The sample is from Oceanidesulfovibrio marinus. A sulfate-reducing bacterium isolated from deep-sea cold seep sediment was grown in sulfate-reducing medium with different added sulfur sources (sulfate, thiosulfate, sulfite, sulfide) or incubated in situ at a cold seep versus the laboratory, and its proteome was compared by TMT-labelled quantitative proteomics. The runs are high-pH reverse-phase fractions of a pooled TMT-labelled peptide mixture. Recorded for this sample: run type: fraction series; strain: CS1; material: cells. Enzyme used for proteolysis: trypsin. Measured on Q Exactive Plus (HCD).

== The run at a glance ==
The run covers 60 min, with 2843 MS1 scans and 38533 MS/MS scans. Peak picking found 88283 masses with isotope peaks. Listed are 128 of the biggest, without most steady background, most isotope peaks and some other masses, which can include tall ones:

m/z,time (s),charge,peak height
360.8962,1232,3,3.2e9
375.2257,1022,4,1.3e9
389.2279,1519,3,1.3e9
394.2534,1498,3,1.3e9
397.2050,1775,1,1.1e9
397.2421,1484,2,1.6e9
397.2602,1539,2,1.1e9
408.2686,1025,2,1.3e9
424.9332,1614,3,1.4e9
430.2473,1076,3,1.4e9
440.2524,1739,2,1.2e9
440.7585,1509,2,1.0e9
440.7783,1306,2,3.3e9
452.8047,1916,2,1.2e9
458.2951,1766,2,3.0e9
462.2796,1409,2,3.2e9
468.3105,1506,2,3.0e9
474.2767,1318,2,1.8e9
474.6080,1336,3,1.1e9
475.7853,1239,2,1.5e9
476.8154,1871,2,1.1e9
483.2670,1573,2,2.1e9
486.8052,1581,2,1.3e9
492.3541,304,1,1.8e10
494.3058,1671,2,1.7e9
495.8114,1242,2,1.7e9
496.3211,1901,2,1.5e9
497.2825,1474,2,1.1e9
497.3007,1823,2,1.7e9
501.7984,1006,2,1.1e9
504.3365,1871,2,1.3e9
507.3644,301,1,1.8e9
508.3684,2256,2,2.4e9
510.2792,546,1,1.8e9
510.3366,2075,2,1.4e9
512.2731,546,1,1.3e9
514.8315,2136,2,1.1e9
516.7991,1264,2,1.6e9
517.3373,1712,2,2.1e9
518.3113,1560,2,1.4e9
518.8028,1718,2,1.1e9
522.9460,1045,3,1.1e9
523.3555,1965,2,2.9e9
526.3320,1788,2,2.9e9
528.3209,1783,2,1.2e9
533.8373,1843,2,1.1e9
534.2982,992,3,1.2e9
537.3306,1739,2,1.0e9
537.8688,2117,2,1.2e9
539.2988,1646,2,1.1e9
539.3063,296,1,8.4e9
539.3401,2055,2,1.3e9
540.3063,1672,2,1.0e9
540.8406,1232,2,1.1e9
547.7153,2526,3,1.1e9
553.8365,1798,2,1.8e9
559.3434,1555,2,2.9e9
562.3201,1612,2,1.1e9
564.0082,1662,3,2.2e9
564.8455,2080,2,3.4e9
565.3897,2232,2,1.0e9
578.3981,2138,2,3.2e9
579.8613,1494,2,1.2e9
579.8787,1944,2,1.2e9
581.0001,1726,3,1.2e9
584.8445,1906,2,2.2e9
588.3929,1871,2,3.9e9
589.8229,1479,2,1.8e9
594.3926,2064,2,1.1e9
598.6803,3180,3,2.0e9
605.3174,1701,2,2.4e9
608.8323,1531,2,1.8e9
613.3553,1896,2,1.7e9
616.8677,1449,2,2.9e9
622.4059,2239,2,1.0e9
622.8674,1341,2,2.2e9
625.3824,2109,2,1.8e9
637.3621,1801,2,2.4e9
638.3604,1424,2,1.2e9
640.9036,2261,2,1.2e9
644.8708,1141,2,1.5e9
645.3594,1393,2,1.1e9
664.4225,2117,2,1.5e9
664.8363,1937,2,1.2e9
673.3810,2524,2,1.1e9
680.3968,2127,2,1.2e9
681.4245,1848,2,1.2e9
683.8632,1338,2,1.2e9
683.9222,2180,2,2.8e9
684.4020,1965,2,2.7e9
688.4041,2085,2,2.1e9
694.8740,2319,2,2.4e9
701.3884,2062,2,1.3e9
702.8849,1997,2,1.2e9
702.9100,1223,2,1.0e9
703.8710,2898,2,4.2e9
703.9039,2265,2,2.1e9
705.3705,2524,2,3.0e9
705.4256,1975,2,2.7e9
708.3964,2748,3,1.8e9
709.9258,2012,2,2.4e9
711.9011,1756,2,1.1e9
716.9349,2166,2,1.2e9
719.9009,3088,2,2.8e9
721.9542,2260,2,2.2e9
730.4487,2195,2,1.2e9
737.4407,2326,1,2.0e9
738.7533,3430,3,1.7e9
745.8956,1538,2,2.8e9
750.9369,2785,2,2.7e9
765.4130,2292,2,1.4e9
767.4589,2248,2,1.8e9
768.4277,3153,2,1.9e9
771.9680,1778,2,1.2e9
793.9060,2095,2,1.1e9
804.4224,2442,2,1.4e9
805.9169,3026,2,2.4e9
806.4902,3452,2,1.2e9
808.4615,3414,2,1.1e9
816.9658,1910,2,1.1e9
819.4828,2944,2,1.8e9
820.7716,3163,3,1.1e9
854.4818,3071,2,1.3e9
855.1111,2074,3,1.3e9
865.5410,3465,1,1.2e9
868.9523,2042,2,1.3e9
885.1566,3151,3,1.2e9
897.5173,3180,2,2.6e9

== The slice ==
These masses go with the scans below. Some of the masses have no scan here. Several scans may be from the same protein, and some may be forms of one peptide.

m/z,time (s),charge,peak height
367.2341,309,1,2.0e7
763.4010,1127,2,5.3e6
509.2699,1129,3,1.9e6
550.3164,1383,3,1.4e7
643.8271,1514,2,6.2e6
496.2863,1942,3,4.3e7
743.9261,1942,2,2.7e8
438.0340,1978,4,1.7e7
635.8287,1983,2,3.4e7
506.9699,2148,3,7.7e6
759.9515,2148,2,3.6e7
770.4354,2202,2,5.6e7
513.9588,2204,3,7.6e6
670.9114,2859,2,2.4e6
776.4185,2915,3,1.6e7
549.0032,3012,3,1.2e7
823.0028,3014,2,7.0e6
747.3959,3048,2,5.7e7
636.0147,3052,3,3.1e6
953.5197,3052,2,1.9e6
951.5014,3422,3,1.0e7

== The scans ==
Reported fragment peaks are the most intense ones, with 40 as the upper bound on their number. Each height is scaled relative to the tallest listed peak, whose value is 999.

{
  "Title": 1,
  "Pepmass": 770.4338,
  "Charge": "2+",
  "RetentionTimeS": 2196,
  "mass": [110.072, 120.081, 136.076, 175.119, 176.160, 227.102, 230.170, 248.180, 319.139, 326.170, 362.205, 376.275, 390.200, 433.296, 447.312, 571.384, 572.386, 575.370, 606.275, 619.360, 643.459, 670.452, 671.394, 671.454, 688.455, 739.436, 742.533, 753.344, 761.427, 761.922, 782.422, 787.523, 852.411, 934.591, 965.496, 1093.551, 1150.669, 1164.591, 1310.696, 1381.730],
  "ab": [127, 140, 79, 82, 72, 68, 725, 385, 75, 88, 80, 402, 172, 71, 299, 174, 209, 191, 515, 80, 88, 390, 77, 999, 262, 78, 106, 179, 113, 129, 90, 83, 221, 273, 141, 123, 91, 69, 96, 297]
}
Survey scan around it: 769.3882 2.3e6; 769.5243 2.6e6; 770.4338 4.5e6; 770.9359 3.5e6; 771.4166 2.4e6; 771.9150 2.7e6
Explained peaks: y1 +K(+229.16) = 376.275, y2 +A = 447.312, y3 +Q = 575.370, y4 +L = 688.455, y5 +V = 787.523, y6 +F = 934.591, y8 +TD = 1150.669, b1 +(+229.16)-C(+57.02) = 390.200, b3 +TD = 606.275, b4 +F = 753.344, b5 +V = 852.411, b6 +L = 965.496, b7 +Q = 1093.551, b8 +A = 1164.591, a1 = 362.205, prec-18^2 = 761.427, prec-17^2 = 761.922, Imm-F = 120.081, tag ion = 230.170
Likeliest peptide: (+229.16)-C(+57.02)TDFVLQAK(+229.16)
Match confidence: 99%
From: Choloylglycine hydrolase/NAAA C-terminal domain-containing protein (DQK91_19730, A0A6P1ZCF4)

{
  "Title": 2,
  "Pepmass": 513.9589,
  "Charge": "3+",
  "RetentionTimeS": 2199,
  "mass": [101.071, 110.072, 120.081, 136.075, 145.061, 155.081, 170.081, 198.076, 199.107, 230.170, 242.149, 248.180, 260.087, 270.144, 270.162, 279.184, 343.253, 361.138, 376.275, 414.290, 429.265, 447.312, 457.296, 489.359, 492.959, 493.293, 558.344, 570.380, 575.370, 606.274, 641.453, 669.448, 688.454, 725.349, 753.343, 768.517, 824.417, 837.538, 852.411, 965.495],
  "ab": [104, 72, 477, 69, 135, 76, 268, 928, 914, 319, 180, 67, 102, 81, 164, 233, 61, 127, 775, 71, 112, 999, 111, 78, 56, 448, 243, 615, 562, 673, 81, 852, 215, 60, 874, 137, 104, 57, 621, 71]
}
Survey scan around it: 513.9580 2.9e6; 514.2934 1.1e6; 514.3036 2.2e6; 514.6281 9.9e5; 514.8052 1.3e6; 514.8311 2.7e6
Same neutral mass as scan 1, in a different charge state and at about the same time. The peaks in common include scan 1's b3, b4, b5, b6, y1, y2, y3 and y4.
Explained peaks: y1 +K(+229.16) = 376.275, y2 +A = 447.312, y3 +Q = 575.370, y4 +L = 688.454, b3 +(+229.16)-C(+57.02)TD = 606.274, b4 +F = 753.343, b5 +V = 852.411, b6 +L = 965.495, y3-17 = 558.344, a4 = 725.349, a5 = 824.417, LQ internal = 242.149, Imm-Q = 101.071, Imm-F = 120.081, tag ion = 230.170
Likeliest peptide: (+229.16)-C(+57.02)TDFVLQAK(+229.16)
Match confidence: 99%
From: Choloylglycine hydrolase/NAAA C-terminal domain-containing protein (DQK91_19730, A0A6P1ZCF4)

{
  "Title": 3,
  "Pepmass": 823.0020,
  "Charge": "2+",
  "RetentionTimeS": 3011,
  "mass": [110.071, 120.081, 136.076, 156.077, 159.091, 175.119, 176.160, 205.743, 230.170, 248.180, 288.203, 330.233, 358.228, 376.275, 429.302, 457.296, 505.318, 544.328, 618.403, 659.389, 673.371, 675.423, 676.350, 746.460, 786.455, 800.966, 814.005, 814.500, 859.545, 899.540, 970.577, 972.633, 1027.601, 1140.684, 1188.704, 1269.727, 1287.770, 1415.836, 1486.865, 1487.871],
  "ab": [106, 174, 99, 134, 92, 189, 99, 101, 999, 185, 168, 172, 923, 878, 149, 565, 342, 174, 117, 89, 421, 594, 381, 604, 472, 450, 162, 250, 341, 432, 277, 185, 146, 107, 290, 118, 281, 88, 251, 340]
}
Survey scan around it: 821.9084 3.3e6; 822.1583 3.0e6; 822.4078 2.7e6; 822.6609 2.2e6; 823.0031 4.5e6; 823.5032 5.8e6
Explained peaks: y1 +K(+229.16) = 376.275, y2 +E = 505.318, y3 +L = 618.403, y4 +G = 675.423, y5 +A = 746.460, y6 +L = 859.545, y7 +L = 972.633, y9 +SE = 1188.704, y10 +V = 1287.770, b1 +(+229.16)-Q = 358.228, b2 +V = 457.296, b3 +S = 544.328, b4 +E = 673.371, b5 +L = 786.455, b6 +L = 899.540, b7 +A = 970.577, b8 +G = 1027.601, b9 +L = 1140.684, b10 +E = 1269.727, a1 = 330.233, a2 = 429.302, tag ion = 230.170
Likeliest peptide: (+229.16)-QVSELLAGLEK(+229.16)
Match confidence: 99%
From: tRNA (adenine(58)-N(1))-methyltransferase TrmI (DQK91_10115, A0A6P1ZGX2)

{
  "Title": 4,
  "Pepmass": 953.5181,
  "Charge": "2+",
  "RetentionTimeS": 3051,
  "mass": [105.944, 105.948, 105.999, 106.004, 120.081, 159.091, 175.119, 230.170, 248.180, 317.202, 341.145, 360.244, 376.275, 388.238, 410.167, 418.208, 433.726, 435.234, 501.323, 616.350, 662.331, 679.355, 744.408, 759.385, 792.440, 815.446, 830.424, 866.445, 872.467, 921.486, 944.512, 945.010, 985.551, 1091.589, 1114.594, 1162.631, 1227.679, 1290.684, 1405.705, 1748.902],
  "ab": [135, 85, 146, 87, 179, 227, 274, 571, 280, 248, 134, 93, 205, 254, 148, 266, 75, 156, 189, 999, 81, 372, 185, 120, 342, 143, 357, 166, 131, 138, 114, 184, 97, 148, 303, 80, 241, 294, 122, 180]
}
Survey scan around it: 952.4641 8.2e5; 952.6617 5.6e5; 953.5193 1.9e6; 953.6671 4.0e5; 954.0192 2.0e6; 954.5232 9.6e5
Explained peaks: y1 +R = 175.119, y3 +PY = 435.234, y5 +PF = 679.355, y6 +I = 792.440, y7 +E = 921.486, y9 +GI = 1091.589, y10 +A = 1162.631, y11 +Q = 1290.684, y12 +D = 1405.705, b1 +(+229.16)-S = 317.202, b2 +A = 388.238, b3 +L = 501.323, b4 +D = 616.350, b5 +Q = 744.408, b6 +A = 815.446, b7 +G = 872.467, b8 +I = 985.551, b9 +E = 1114.594, b10 +I = 1227.679, y3-17 = 418.208, y5-17 = 662.331, a2 = 360.244, prec-18^2 = 944.512, prec-17^2 = 945.010, Imm-F = 120.081, tag ion = 230.170
Likeliest peptide: (+229.16)-SALDQAGIEIPFPYR
Match confidence: 99%
From: Mechanosensitive ion channel family protein (E8L03_16905, A0ABX6NIT8)

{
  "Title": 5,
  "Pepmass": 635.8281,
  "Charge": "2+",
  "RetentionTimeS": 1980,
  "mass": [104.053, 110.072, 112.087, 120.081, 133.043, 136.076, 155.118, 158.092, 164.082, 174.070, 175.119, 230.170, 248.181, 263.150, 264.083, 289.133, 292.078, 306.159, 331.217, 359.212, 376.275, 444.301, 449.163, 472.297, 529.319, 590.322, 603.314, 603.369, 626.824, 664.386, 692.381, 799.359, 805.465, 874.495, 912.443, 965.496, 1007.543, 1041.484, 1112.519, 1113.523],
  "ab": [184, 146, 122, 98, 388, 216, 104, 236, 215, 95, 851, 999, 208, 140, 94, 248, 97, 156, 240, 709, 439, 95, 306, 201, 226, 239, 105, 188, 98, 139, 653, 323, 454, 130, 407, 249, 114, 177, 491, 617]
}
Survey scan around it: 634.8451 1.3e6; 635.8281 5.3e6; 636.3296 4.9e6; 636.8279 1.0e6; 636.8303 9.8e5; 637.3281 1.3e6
Explained peaks: y1 +R = 175.119, y2 +M = 306.159, y6 = 799.359, y7 +I = 912.443, b1 +(+229.16)-E = 359.212, b2 +I = 472.297, b3 +G = 529.319, b4 +Y = 692.381, b5 +I = 805.465, b6 +C(+57.02) = 965.496, y1-17 = 158.092, y2-17 = 289.133, y3-17 = 449.163, a1 = 331.217, a2 = 444.301, a4 = 664.386, prec-18^2 = 626.824, C(+57.02)M-28 internal = 264.083, C(+57.02)M internal = 292.078, Imm-M = 104.053, Imm-R-17 = 112.087, Imm-C(cam) = 133.043, Imm-Y = 136.076, tag ion = 230.170
Likeliest peptide: (+229.16)-EIGYIC(+57.02)MR
Match confidence: 99%
From: tRNA (adenine(58)-N(1))-methyltransferase TrmI (DQK91_10115, A0A6P1ZGX2)

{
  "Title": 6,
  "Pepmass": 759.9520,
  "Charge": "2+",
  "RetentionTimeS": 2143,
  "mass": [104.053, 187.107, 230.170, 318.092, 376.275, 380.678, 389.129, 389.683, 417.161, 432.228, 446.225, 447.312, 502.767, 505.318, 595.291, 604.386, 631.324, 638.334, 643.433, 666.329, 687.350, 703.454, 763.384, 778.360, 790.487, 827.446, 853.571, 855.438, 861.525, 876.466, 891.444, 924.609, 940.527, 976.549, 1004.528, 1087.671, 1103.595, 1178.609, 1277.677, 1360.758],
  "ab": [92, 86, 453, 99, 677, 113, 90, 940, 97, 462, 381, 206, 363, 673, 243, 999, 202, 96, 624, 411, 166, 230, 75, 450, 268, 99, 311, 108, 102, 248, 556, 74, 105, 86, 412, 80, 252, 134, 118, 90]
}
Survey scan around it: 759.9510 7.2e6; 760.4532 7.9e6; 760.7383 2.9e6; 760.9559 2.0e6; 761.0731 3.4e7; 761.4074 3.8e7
Explained peaks: y1 +K(+229.16) = 376.275, y2 +A = 447.312, y4 +PV = 643.433, y6 +PI = 853.571, y7 +A = 924.609, y8 +Y = 1087.671, b2 +(+229.16)-SD = 432.228, b3 +Y = 595.291, b4 +A = 666.329, b5 +P = 763.384, b6 +I = 876.466, a4 = 638.334, tag ion = 230.170
Likeliest peptide: (+229.16)-SDYAPIPVAK(+229.16)
Match confidence: 99%
From: Choloylglycine hydrolase/NAAA C-terminal domain-containing protein (DQK91_19730, A0A6P1ZCF4)

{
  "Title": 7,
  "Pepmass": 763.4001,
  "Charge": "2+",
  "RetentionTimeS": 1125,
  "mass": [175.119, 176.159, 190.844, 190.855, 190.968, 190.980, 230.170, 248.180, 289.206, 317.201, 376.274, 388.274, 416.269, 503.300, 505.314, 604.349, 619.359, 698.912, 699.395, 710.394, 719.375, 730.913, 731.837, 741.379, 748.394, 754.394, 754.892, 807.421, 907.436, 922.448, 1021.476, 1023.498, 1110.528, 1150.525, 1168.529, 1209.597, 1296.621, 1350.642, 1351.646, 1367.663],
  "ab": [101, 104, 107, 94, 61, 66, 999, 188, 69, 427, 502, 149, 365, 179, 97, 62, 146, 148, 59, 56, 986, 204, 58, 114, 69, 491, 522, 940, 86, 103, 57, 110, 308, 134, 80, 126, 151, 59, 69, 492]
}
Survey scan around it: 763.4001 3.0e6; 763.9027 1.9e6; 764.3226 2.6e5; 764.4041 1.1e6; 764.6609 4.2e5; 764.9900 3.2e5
Explained peaks: y1 +K(+229.16) = 376.274, y2 +E = 505.314, y3 +N = 619.359, y5 +GM = 807.421, y6 +D = 922.448, y7 +T = 1023.498, y8 +S = 1110.528, y9 +V = 1209.597, b1 +(+229.16)-S = 317.201, b2 +V = 416.269, b3 +S = 503.300, b4 +T = 604.349, b5 +D = 719.375, b7 +GM = 907.436, b8 +N = 1021.476, b9 +E = 1150.525, a1 = 289.206, a2 = 388.274, prec-18^2 = 754.394, prec-17^2 = 754.892, tag ion = 230.170
Likeliest peptide: (+229.16)-SVSTDGMNEK(+229.16)
Match confidence: 99%
From: Choloylglycine hydrolase/NAAA C-terminal domain-containing protein (DQK91_19730, A0A6P1ZCF4)

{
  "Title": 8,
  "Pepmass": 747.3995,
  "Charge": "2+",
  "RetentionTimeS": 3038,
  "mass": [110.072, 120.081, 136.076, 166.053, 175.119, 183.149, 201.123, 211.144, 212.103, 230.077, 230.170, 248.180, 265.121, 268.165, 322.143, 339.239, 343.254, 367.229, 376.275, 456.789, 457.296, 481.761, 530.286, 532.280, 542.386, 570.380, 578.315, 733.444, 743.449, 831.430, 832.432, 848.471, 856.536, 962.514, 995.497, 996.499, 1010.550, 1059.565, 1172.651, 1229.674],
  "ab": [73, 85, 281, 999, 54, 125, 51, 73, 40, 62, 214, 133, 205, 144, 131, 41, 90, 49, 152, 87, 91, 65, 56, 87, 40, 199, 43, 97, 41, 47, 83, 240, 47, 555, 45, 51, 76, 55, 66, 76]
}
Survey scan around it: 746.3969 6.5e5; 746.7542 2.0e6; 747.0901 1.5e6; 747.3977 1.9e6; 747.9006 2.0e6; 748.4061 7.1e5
Explained peaks: y1 +M(+15.99) = 166.053, y2 +V = 265.121, y3 +G = 322.143, y5 +PL = 532.280, b1 +(+229.16)-L = 343.254, b2 +N = 457.296, b3 +I = 570.380, b4 +Y = 733.444, b5 +D = 848.471, b6 +N = 962.514, b7 +P = 1059.565, b8 +L = 1172.651, b9 +G = 1229.674, y2-64 = 201.123, a3 = 542.386, PL-28 internal = 183.149, PL internal = 211.144, NP internal = 212.103, DN internal = 230.077, PLG internal = 268.165, Imm-Y = 136.076, tag ion = 230.170
Likeliest peptide: (+229.16)-LNIYDNPLGVM(+15.99)
Match confidence: 99%
From: Choloylglycine hydrolase/NAAA C-terminal domain-containing protein (DQK91_19730, A0A6P1ZCF4)

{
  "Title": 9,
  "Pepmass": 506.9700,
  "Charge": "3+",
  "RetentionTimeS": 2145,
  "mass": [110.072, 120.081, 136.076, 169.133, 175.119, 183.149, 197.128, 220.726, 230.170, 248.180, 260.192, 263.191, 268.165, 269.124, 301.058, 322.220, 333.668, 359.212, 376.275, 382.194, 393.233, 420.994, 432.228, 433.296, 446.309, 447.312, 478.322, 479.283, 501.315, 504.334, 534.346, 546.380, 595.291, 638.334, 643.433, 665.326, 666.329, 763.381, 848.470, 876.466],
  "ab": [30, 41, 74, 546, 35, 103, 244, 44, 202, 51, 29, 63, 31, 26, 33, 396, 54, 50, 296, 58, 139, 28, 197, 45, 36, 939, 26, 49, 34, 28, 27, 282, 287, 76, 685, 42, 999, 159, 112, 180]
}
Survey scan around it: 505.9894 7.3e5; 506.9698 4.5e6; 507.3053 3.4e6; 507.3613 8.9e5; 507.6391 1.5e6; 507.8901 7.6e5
Same neutral mass as scan 6, at another charge and at about the same time. Recurring here: scan 6's b2, b3, b4, b5, b6, y1, y2 and y4.
Explained peaks: y1 +K(+229.16) = 376.275, y2 +A = 447.312, y3 +V = 546.380, y4 +P = 643.433, y4^2 = 322.220, b2 +(+229.16)-SD = 432.228, b3 +Y = 595.291, b4 +A = 666.329, b5 +P = 763.381, b6 +I = 876.466, a4 = 638.334, a6 = 848.470, PV-28 internal = 169.133, PV internal = 197.128, PVA internal = 268.165, Imm-Y = 136.076, tag ion = 230.170
Likeliest peptide: (+229.16)-SDYAPIPVAK(+229.16)
Match confidence: 99%
From: Choloylglycine hydrolase/NAAA C-terminal domain-containing protein (DQK91_19730, A0A6P1ZCF4)

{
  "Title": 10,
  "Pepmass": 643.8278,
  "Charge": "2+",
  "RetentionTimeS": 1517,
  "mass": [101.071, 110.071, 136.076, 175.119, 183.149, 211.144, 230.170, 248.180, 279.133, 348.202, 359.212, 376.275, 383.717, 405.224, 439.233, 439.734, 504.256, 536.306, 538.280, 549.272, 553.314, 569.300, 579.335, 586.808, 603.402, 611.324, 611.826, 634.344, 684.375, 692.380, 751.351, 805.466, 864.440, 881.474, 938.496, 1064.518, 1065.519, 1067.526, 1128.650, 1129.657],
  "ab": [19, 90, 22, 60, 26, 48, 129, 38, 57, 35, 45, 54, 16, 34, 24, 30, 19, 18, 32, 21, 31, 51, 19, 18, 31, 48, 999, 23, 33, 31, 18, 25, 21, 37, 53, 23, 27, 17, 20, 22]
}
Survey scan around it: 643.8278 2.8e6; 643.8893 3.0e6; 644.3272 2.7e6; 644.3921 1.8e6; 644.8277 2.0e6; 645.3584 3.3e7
Compared with scan 5, this peptide measures about 16.00 Da heavier. Recurring here: that scan's b1, b4, b5 and y1.
Explained peaks: y1 +R = 175.119, b1 +(+229.16)-E = 359.212, b4 +IGY = 692.380, b5 +I = 805.466, y6-64 = 751.351, y7-64 = 864.440, prec-64^2 = 611.826, Imm-Y = 136.076, tag ion = 230.170
Likeliest peptide: (+229.16)-EIGYIC(+57.02)M(+15.99)R
Match confidence: 90%
From: tRNA (adenine(58)-N(1))-methyltransferase TrmI (DQK91_10115, A0A6P1ZGX2)

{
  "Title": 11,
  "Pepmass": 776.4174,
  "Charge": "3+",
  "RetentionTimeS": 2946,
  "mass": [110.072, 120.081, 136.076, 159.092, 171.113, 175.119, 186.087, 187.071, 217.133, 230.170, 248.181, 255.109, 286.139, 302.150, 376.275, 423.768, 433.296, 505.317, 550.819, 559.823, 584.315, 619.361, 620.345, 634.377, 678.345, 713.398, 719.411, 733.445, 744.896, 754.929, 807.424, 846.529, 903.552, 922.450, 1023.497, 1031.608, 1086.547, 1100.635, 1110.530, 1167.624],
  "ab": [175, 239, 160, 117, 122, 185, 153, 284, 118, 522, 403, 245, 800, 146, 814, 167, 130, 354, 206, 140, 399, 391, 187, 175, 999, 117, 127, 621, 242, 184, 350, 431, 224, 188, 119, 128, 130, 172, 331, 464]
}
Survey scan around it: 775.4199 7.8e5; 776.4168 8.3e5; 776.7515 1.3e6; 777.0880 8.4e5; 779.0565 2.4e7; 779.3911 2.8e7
Against scan 7, the neutral mass is about 801.44 Da heavier. The peaks in common include scan 7's y1, y2, y3, y5, y6, y7 and y8.
Explained peaks: y1 +K(+229.16) = 376.275, y2 +E = 505.317, y3 +N = 619.361, y5 +GM = 807.424, y6 +D = 922.450, y7 +T = 1023.497, y8 +S = 1110.530, b4 = 634.377, b5 +V = 733.445, b6 +L = 846.529, b7 +G = 903.552, b8 +Q = 1031.608, b9-18 = 1100.635, Imm-F = 120.081, tag ion = 230.170
Likeliest peptide: (+229.16)-LGFSVLGQSVSTDGMNEK(+229.16)
Match confidence: 99%
From: Choloylglycine hydrolase/NAAA C-terminal domain-containing protein (DQK91_19730, A0A6P1ZCF4)

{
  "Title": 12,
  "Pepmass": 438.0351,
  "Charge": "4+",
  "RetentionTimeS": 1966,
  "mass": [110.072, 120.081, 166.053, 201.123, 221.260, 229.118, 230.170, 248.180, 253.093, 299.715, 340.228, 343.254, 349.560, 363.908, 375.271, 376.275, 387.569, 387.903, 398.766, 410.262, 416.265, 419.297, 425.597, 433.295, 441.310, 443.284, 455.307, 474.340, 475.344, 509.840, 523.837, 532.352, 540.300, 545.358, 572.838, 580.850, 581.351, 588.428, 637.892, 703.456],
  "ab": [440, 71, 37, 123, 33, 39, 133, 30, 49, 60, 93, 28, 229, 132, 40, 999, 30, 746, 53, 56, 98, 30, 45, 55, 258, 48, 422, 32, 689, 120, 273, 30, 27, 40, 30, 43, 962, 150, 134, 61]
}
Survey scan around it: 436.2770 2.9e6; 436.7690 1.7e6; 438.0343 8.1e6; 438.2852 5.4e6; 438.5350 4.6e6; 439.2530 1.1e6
Explained peaks: y1 +K(+229.16) = 376.275, y2 +V = 475.344, y3 +L = 588.428, y4 +D = 703.456, b1 +(+229.16)-I = 343.254, b3^2 +VR = 299.715, b5^2 +PT = 398.766, b6^2 +L = 455.307, b7^2 +H = 523.837, b7^3 = 349.560, b8^2 +D = 581.351, b8^3 = 387.903, b9^2 +L = 637.892, b9^3 = 425.597, b8-17^2 = 572.838, DL-28 internal = 201.123, DL internal = 229.118, HD internal = 253.093, Imm-H = 110.072, tag ion = 230.170
Likeliest peptide: (+229.16)-IVRPTLHDLVK(+229.16)
Match confidence: 99%
From: tRNA (adenine(58)-N(1))-methyltransferase TrmI (DQK91_10115, A0A6P1ZGX2)

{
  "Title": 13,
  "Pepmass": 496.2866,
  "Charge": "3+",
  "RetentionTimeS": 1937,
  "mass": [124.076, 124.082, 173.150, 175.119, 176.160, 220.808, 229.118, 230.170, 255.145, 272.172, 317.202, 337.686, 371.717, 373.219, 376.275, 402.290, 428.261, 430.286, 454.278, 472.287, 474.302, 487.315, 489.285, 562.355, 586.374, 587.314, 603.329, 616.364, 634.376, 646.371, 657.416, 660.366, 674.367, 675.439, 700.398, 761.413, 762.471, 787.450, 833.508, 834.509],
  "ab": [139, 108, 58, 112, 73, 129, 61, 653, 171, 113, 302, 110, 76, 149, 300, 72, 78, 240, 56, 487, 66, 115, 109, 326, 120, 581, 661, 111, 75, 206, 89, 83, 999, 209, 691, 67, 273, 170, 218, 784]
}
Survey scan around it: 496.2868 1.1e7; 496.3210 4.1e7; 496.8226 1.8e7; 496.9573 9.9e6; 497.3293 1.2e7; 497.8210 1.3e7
Explained peaks: y1 +R = 175.119, y2 +P = 272.172, y3 +T = 373.219, y4 +V = 472.287, y5 +D = 587.314, y6 +L = 700.398, b3 +(+229.16)-TTG = 489.285, b4 +N = 603.329, b5 +A = 674.367, b6 +I = 787.450, y2-17 = 255.145, y4-18 = 454.278, a5 = 646.371, LD internal = 229.118, tag ion = 230.170
Likeliest peptide: (+229.16)-TTGNAILDVTPR
Match confidence: 99%
From: Choloylglycine hydrolase/NAAA C-terminal domain-containing protein (DQK91_19730, A0A6P1ZCF4)
Probably co-isolated: (+229.16)-LATAAATGELSVR, 3+, precursor 496.96. Ions: y4 = 474.302, b4 = 586.374, b5 = 657.416, y6 = 660.366, y7 = 761.413

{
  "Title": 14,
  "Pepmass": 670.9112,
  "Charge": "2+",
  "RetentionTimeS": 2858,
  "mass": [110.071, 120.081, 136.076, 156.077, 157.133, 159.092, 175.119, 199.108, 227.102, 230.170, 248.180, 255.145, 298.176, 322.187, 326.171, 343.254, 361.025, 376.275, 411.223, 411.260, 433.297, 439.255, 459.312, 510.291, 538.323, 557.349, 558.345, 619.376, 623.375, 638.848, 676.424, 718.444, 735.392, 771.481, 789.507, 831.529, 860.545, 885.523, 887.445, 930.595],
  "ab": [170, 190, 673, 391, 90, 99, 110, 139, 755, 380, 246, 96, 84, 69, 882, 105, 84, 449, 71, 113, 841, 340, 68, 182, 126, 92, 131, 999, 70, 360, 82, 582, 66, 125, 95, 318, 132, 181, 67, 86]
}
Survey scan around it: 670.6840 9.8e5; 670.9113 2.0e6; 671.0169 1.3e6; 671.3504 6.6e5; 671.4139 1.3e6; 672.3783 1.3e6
Explained peaks: y1 +K(+229.16) = 376.275, y2 +G = 433.297, y3 +W = 619.376, y4 +V = 718.444, y5 +I = 831.529, y6 +V = 930.595, b4 = 411.223, b5 +V = 510.291, b6 +I = 623.375, a2 = 157.133, PEV internal = 326.171, LPEV internal = 439.255, PEVIV internal = 538.323, Imm-W = 159.092, tag ion = 230.170
Likeliest peptide: ALPEVIVWGK(+229.16)
Match confidence: 99%
From: Choloylglycine hydrolase/NAAA C-terminal domain-containing protein (DQK91_19730, A0A6P1ZCF4)

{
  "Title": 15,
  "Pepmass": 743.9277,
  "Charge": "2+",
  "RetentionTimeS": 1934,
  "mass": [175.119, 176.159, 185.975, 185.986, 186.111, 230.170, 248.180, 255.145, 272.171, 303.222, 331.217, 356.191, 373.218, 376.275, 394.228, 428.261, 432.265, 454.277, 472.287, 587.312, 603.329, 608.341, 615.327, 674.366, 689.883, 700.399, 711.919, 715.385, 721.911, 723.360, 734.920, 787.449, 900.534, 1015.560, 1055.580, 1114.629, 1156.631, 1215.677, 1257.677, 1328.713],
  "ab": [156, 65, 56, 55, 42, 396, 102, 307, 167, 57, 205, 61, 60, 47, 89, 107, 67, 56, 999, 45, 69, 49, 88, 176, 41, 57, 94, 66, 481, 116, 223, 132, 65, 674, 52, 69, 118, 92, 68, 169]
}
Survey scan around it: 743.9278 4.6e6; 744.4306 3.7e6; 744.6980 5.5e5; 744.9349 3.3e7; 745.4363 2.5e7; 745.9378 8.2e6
The same neutral mass as scan 13, in a different charge state and at about the same time. The peaks in common include scan 13's b5, b6, y1, y2, y3, y4, y5 and y6.
Explained peaks: y1 +R = 175.119, y2 +P = 272.171, y3 +T = 373.218, y4 +V = 472.287, y5 +D = 587.312, y6 +L = 700.399, y10 = 1055.580, y11 +T = 1156.631, b1 +(+229.16)-T = 331.217, b2 +T = 432.265, b4 +GN = 603.329, b5 +A = 674.366, b6 +I = 787.449, b7 +L = 900.534, b8 +D = 1015.560, b9 +V = 1114.629, b10 +T = 1215.677, y2-17 = 255.145, y3-17 = 356.191, y4-18 = 454.277, a1 = 303.222, prec-18^2 = 734.920, tag ion = 230.170
Likeliest peptide: (+229.16)-TTGNAILDVTPR
Match confidence: 99%
From: Choloylglycine hydrolase/NAAA C-terminal domain-containing protein (DQK91_19730, A0A6P1ZCF4)

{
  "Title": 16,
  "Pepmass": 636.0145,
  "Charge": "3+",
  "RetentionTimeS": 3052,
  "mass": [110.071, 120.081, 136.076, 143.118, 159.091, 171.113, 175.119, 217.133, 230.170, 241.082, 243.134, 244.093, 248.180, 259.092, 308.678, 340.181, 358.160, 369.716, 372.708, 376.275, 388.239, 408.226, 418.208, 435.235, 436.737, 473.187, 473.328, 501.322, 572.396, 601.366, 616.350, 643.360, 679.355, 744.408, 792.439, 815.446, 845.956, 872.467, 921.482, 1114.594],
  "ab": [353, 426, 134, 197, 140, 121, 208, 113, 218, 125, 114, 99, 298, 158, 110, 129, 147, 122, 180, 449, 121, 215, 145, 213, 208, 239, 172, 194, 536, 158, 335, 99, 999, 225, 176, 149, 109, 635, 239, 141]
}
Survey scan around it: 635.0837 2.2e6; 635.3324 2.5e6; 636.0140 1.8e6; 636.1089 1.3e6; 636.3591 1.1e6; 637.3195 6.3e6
Same neutral mass as scan 4, at another charge and at about the same time. Recurring here: that scan's b6, b7, b9, y1, y3, y5, y6 and y7.
Explained peaks: y1 +R = 175.119, y3 +PY = 435.235, y5 +PF = 679.355, y5^2 = 340.181, y6 +I = 792.439, y7 +E = 921.482, b2 +(+229.16)-SA = 388.239, b3 +L = 501.322, b4 +D = 616.350, b5 +Q = 744.408, b6 +A = 815.446, b7 +G = 872.467, b9 +IE = 1114.594, y3-17 = 418.208, a3 = 473.328, GI-28 internal = 143.118, GI internal = 171.113, IE internal = 243.134, DQ internal = 244.093, Imm-F = 120.081, Imm-Y = 136.076, tag ion = 230.170
Likeliest peptide: (+229.16)-SALDQAGIEIPFPYR
Match confidence: 99%
From: Mechanosensitive ion channel family protein (E8L03_16905, A0ABX6NIT8)

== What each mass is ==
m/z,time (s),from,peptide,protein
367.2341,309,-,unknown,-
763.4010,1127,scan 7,(+229.16)-SVSTDGMNEK(+229.16),Choloylglycine hydrolase/NAAA C-terminal domain-containing protein (A0A6P1ZCF4)
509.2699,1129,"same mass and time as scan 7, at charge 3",(+229.16)-SVSTDGMNEK(+229.16),Choloylglycine hydrolase/NAAA C-terminal domain-containing protein (A0A6P1ZCF4)
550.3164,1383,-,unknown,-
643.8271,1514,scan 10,(+229.16)-EIGYIC(+57.02)M(+15.99)R,tRNA (adenine(58)-N(1))-methyltransferase TrmI (A0A6P1ZGX2)
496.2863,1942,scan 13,(+229.16)-TTGNAILDVTPR,Choloylglycine hydrolase/NAAA C-terminal domain-containing protein (A0A6P1ZCF4)
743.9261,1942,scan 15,(+229.16)-TTGNAILDVTPR,Choloylglycine hydrolase/NAAA C-terminal domain-containing protein (A0A6P1ZCF4)
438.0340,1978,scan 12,(+229.16)-IVRPTLHDLVK(+229.16),tRNA (adenine(58)-N(1))-methyltransferase TrmI (A0A6P1ZGX2)
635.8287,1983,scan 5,(+229.16)-EIGYIC(+57.02)MR,tRNA (adenine(58)-N(1))-methyltransferase TrmI (A0A6P1ZGX2)
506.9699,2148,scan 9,(+229.16)-SDYAPIPVAK(+229.16),Choloylglycine hydrolase/NAAA C-terminal domain-containing protein (A0A6P1ZCF4)
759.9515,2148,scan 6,(+229.16)-SDYAPIPVAK(+229.16),Choloylglycine hydrolase/NAAA C-terminal domain-containing protein (A0A6P1ZCF4)
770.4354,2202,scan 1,(+229.16)-C(+57.02)TDFVLQAK(+229.16),Choloylglycine hydrolase/NAAA C-terminal domain-containing protein (A0A6P1ZCF4)
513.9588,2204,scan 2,(+229.16)-C(+57.02)TDFVLQAK(+229.16),Choloylglycine hydrolase/NAAA C-terminal domain-containing protein (A0A6P1ZCF4)
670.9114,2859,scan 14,ALPEVIVWGK(+229.16),Choloylglycine hydrolase/NAAA C-terminal domain-containing protein (A0A6P1ZCF4)
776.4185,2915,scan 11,(+229.16)-LGFSVLGQSVSTDGMNEK(+229.16),Choloylglycine hydrolase/NAAA C-terminal domain-containing protein (A0A6P1ZCF4)
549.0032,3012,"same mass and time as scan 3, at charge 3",(+229.16)-QVSELLAGLEK(+229.16),tRNA (adenine(58)-N(1))-methyltransferase TrmI (A0A6P1ZGX2)
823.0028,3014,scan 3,(+229.16)-QVSELLAGLEK(+229.16),tRNA (adenine(58)-N(1))-methyltransferase TrmI (A0A6P1ZGX2)
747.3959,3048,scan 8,(+229.16)-LNIYDNPLGVM(+15.99),Choloylglycine hydrolase/NAAA C-terminal domain-containing protein (A0A6P1ZCF4)
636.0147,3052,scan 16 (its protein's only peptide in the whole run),(+229.16)-SALDQAGIEIPFPYR,Mechanosensitive ion channel family protein (A0ABX6NIT8) (rests on one peptide)
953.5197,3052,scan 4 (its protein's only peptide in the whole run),(+229.16)-SALDQAGIEIPFPYR,Mechanosensitive ion channel family protein (A0ABX6NIT8) (rests on one peptide)
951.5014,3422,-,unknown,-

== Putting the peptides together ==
- Scans 1, 2, 6, 7, 8, 9, 11, 13, 14 and 15: 7 peptides of Choloylglycine hydrolase/NAAA C-terminal domain-containing protein (DQK91_19730, A0A6P1ZCF4). These scans cover residues 43-51, 100-117, 165-174, 206-216 and 358-379 of its 379 residues.
- Scans 3, 5, 10 and 12: 3 peptides of tRNA (adenine(58)-N(1))-methyltransferase TrmI (DQK91_10115, A0A6P1ZGX2). These scans cover residues 61-71, 84-91 and 202-212 of its 312 residues.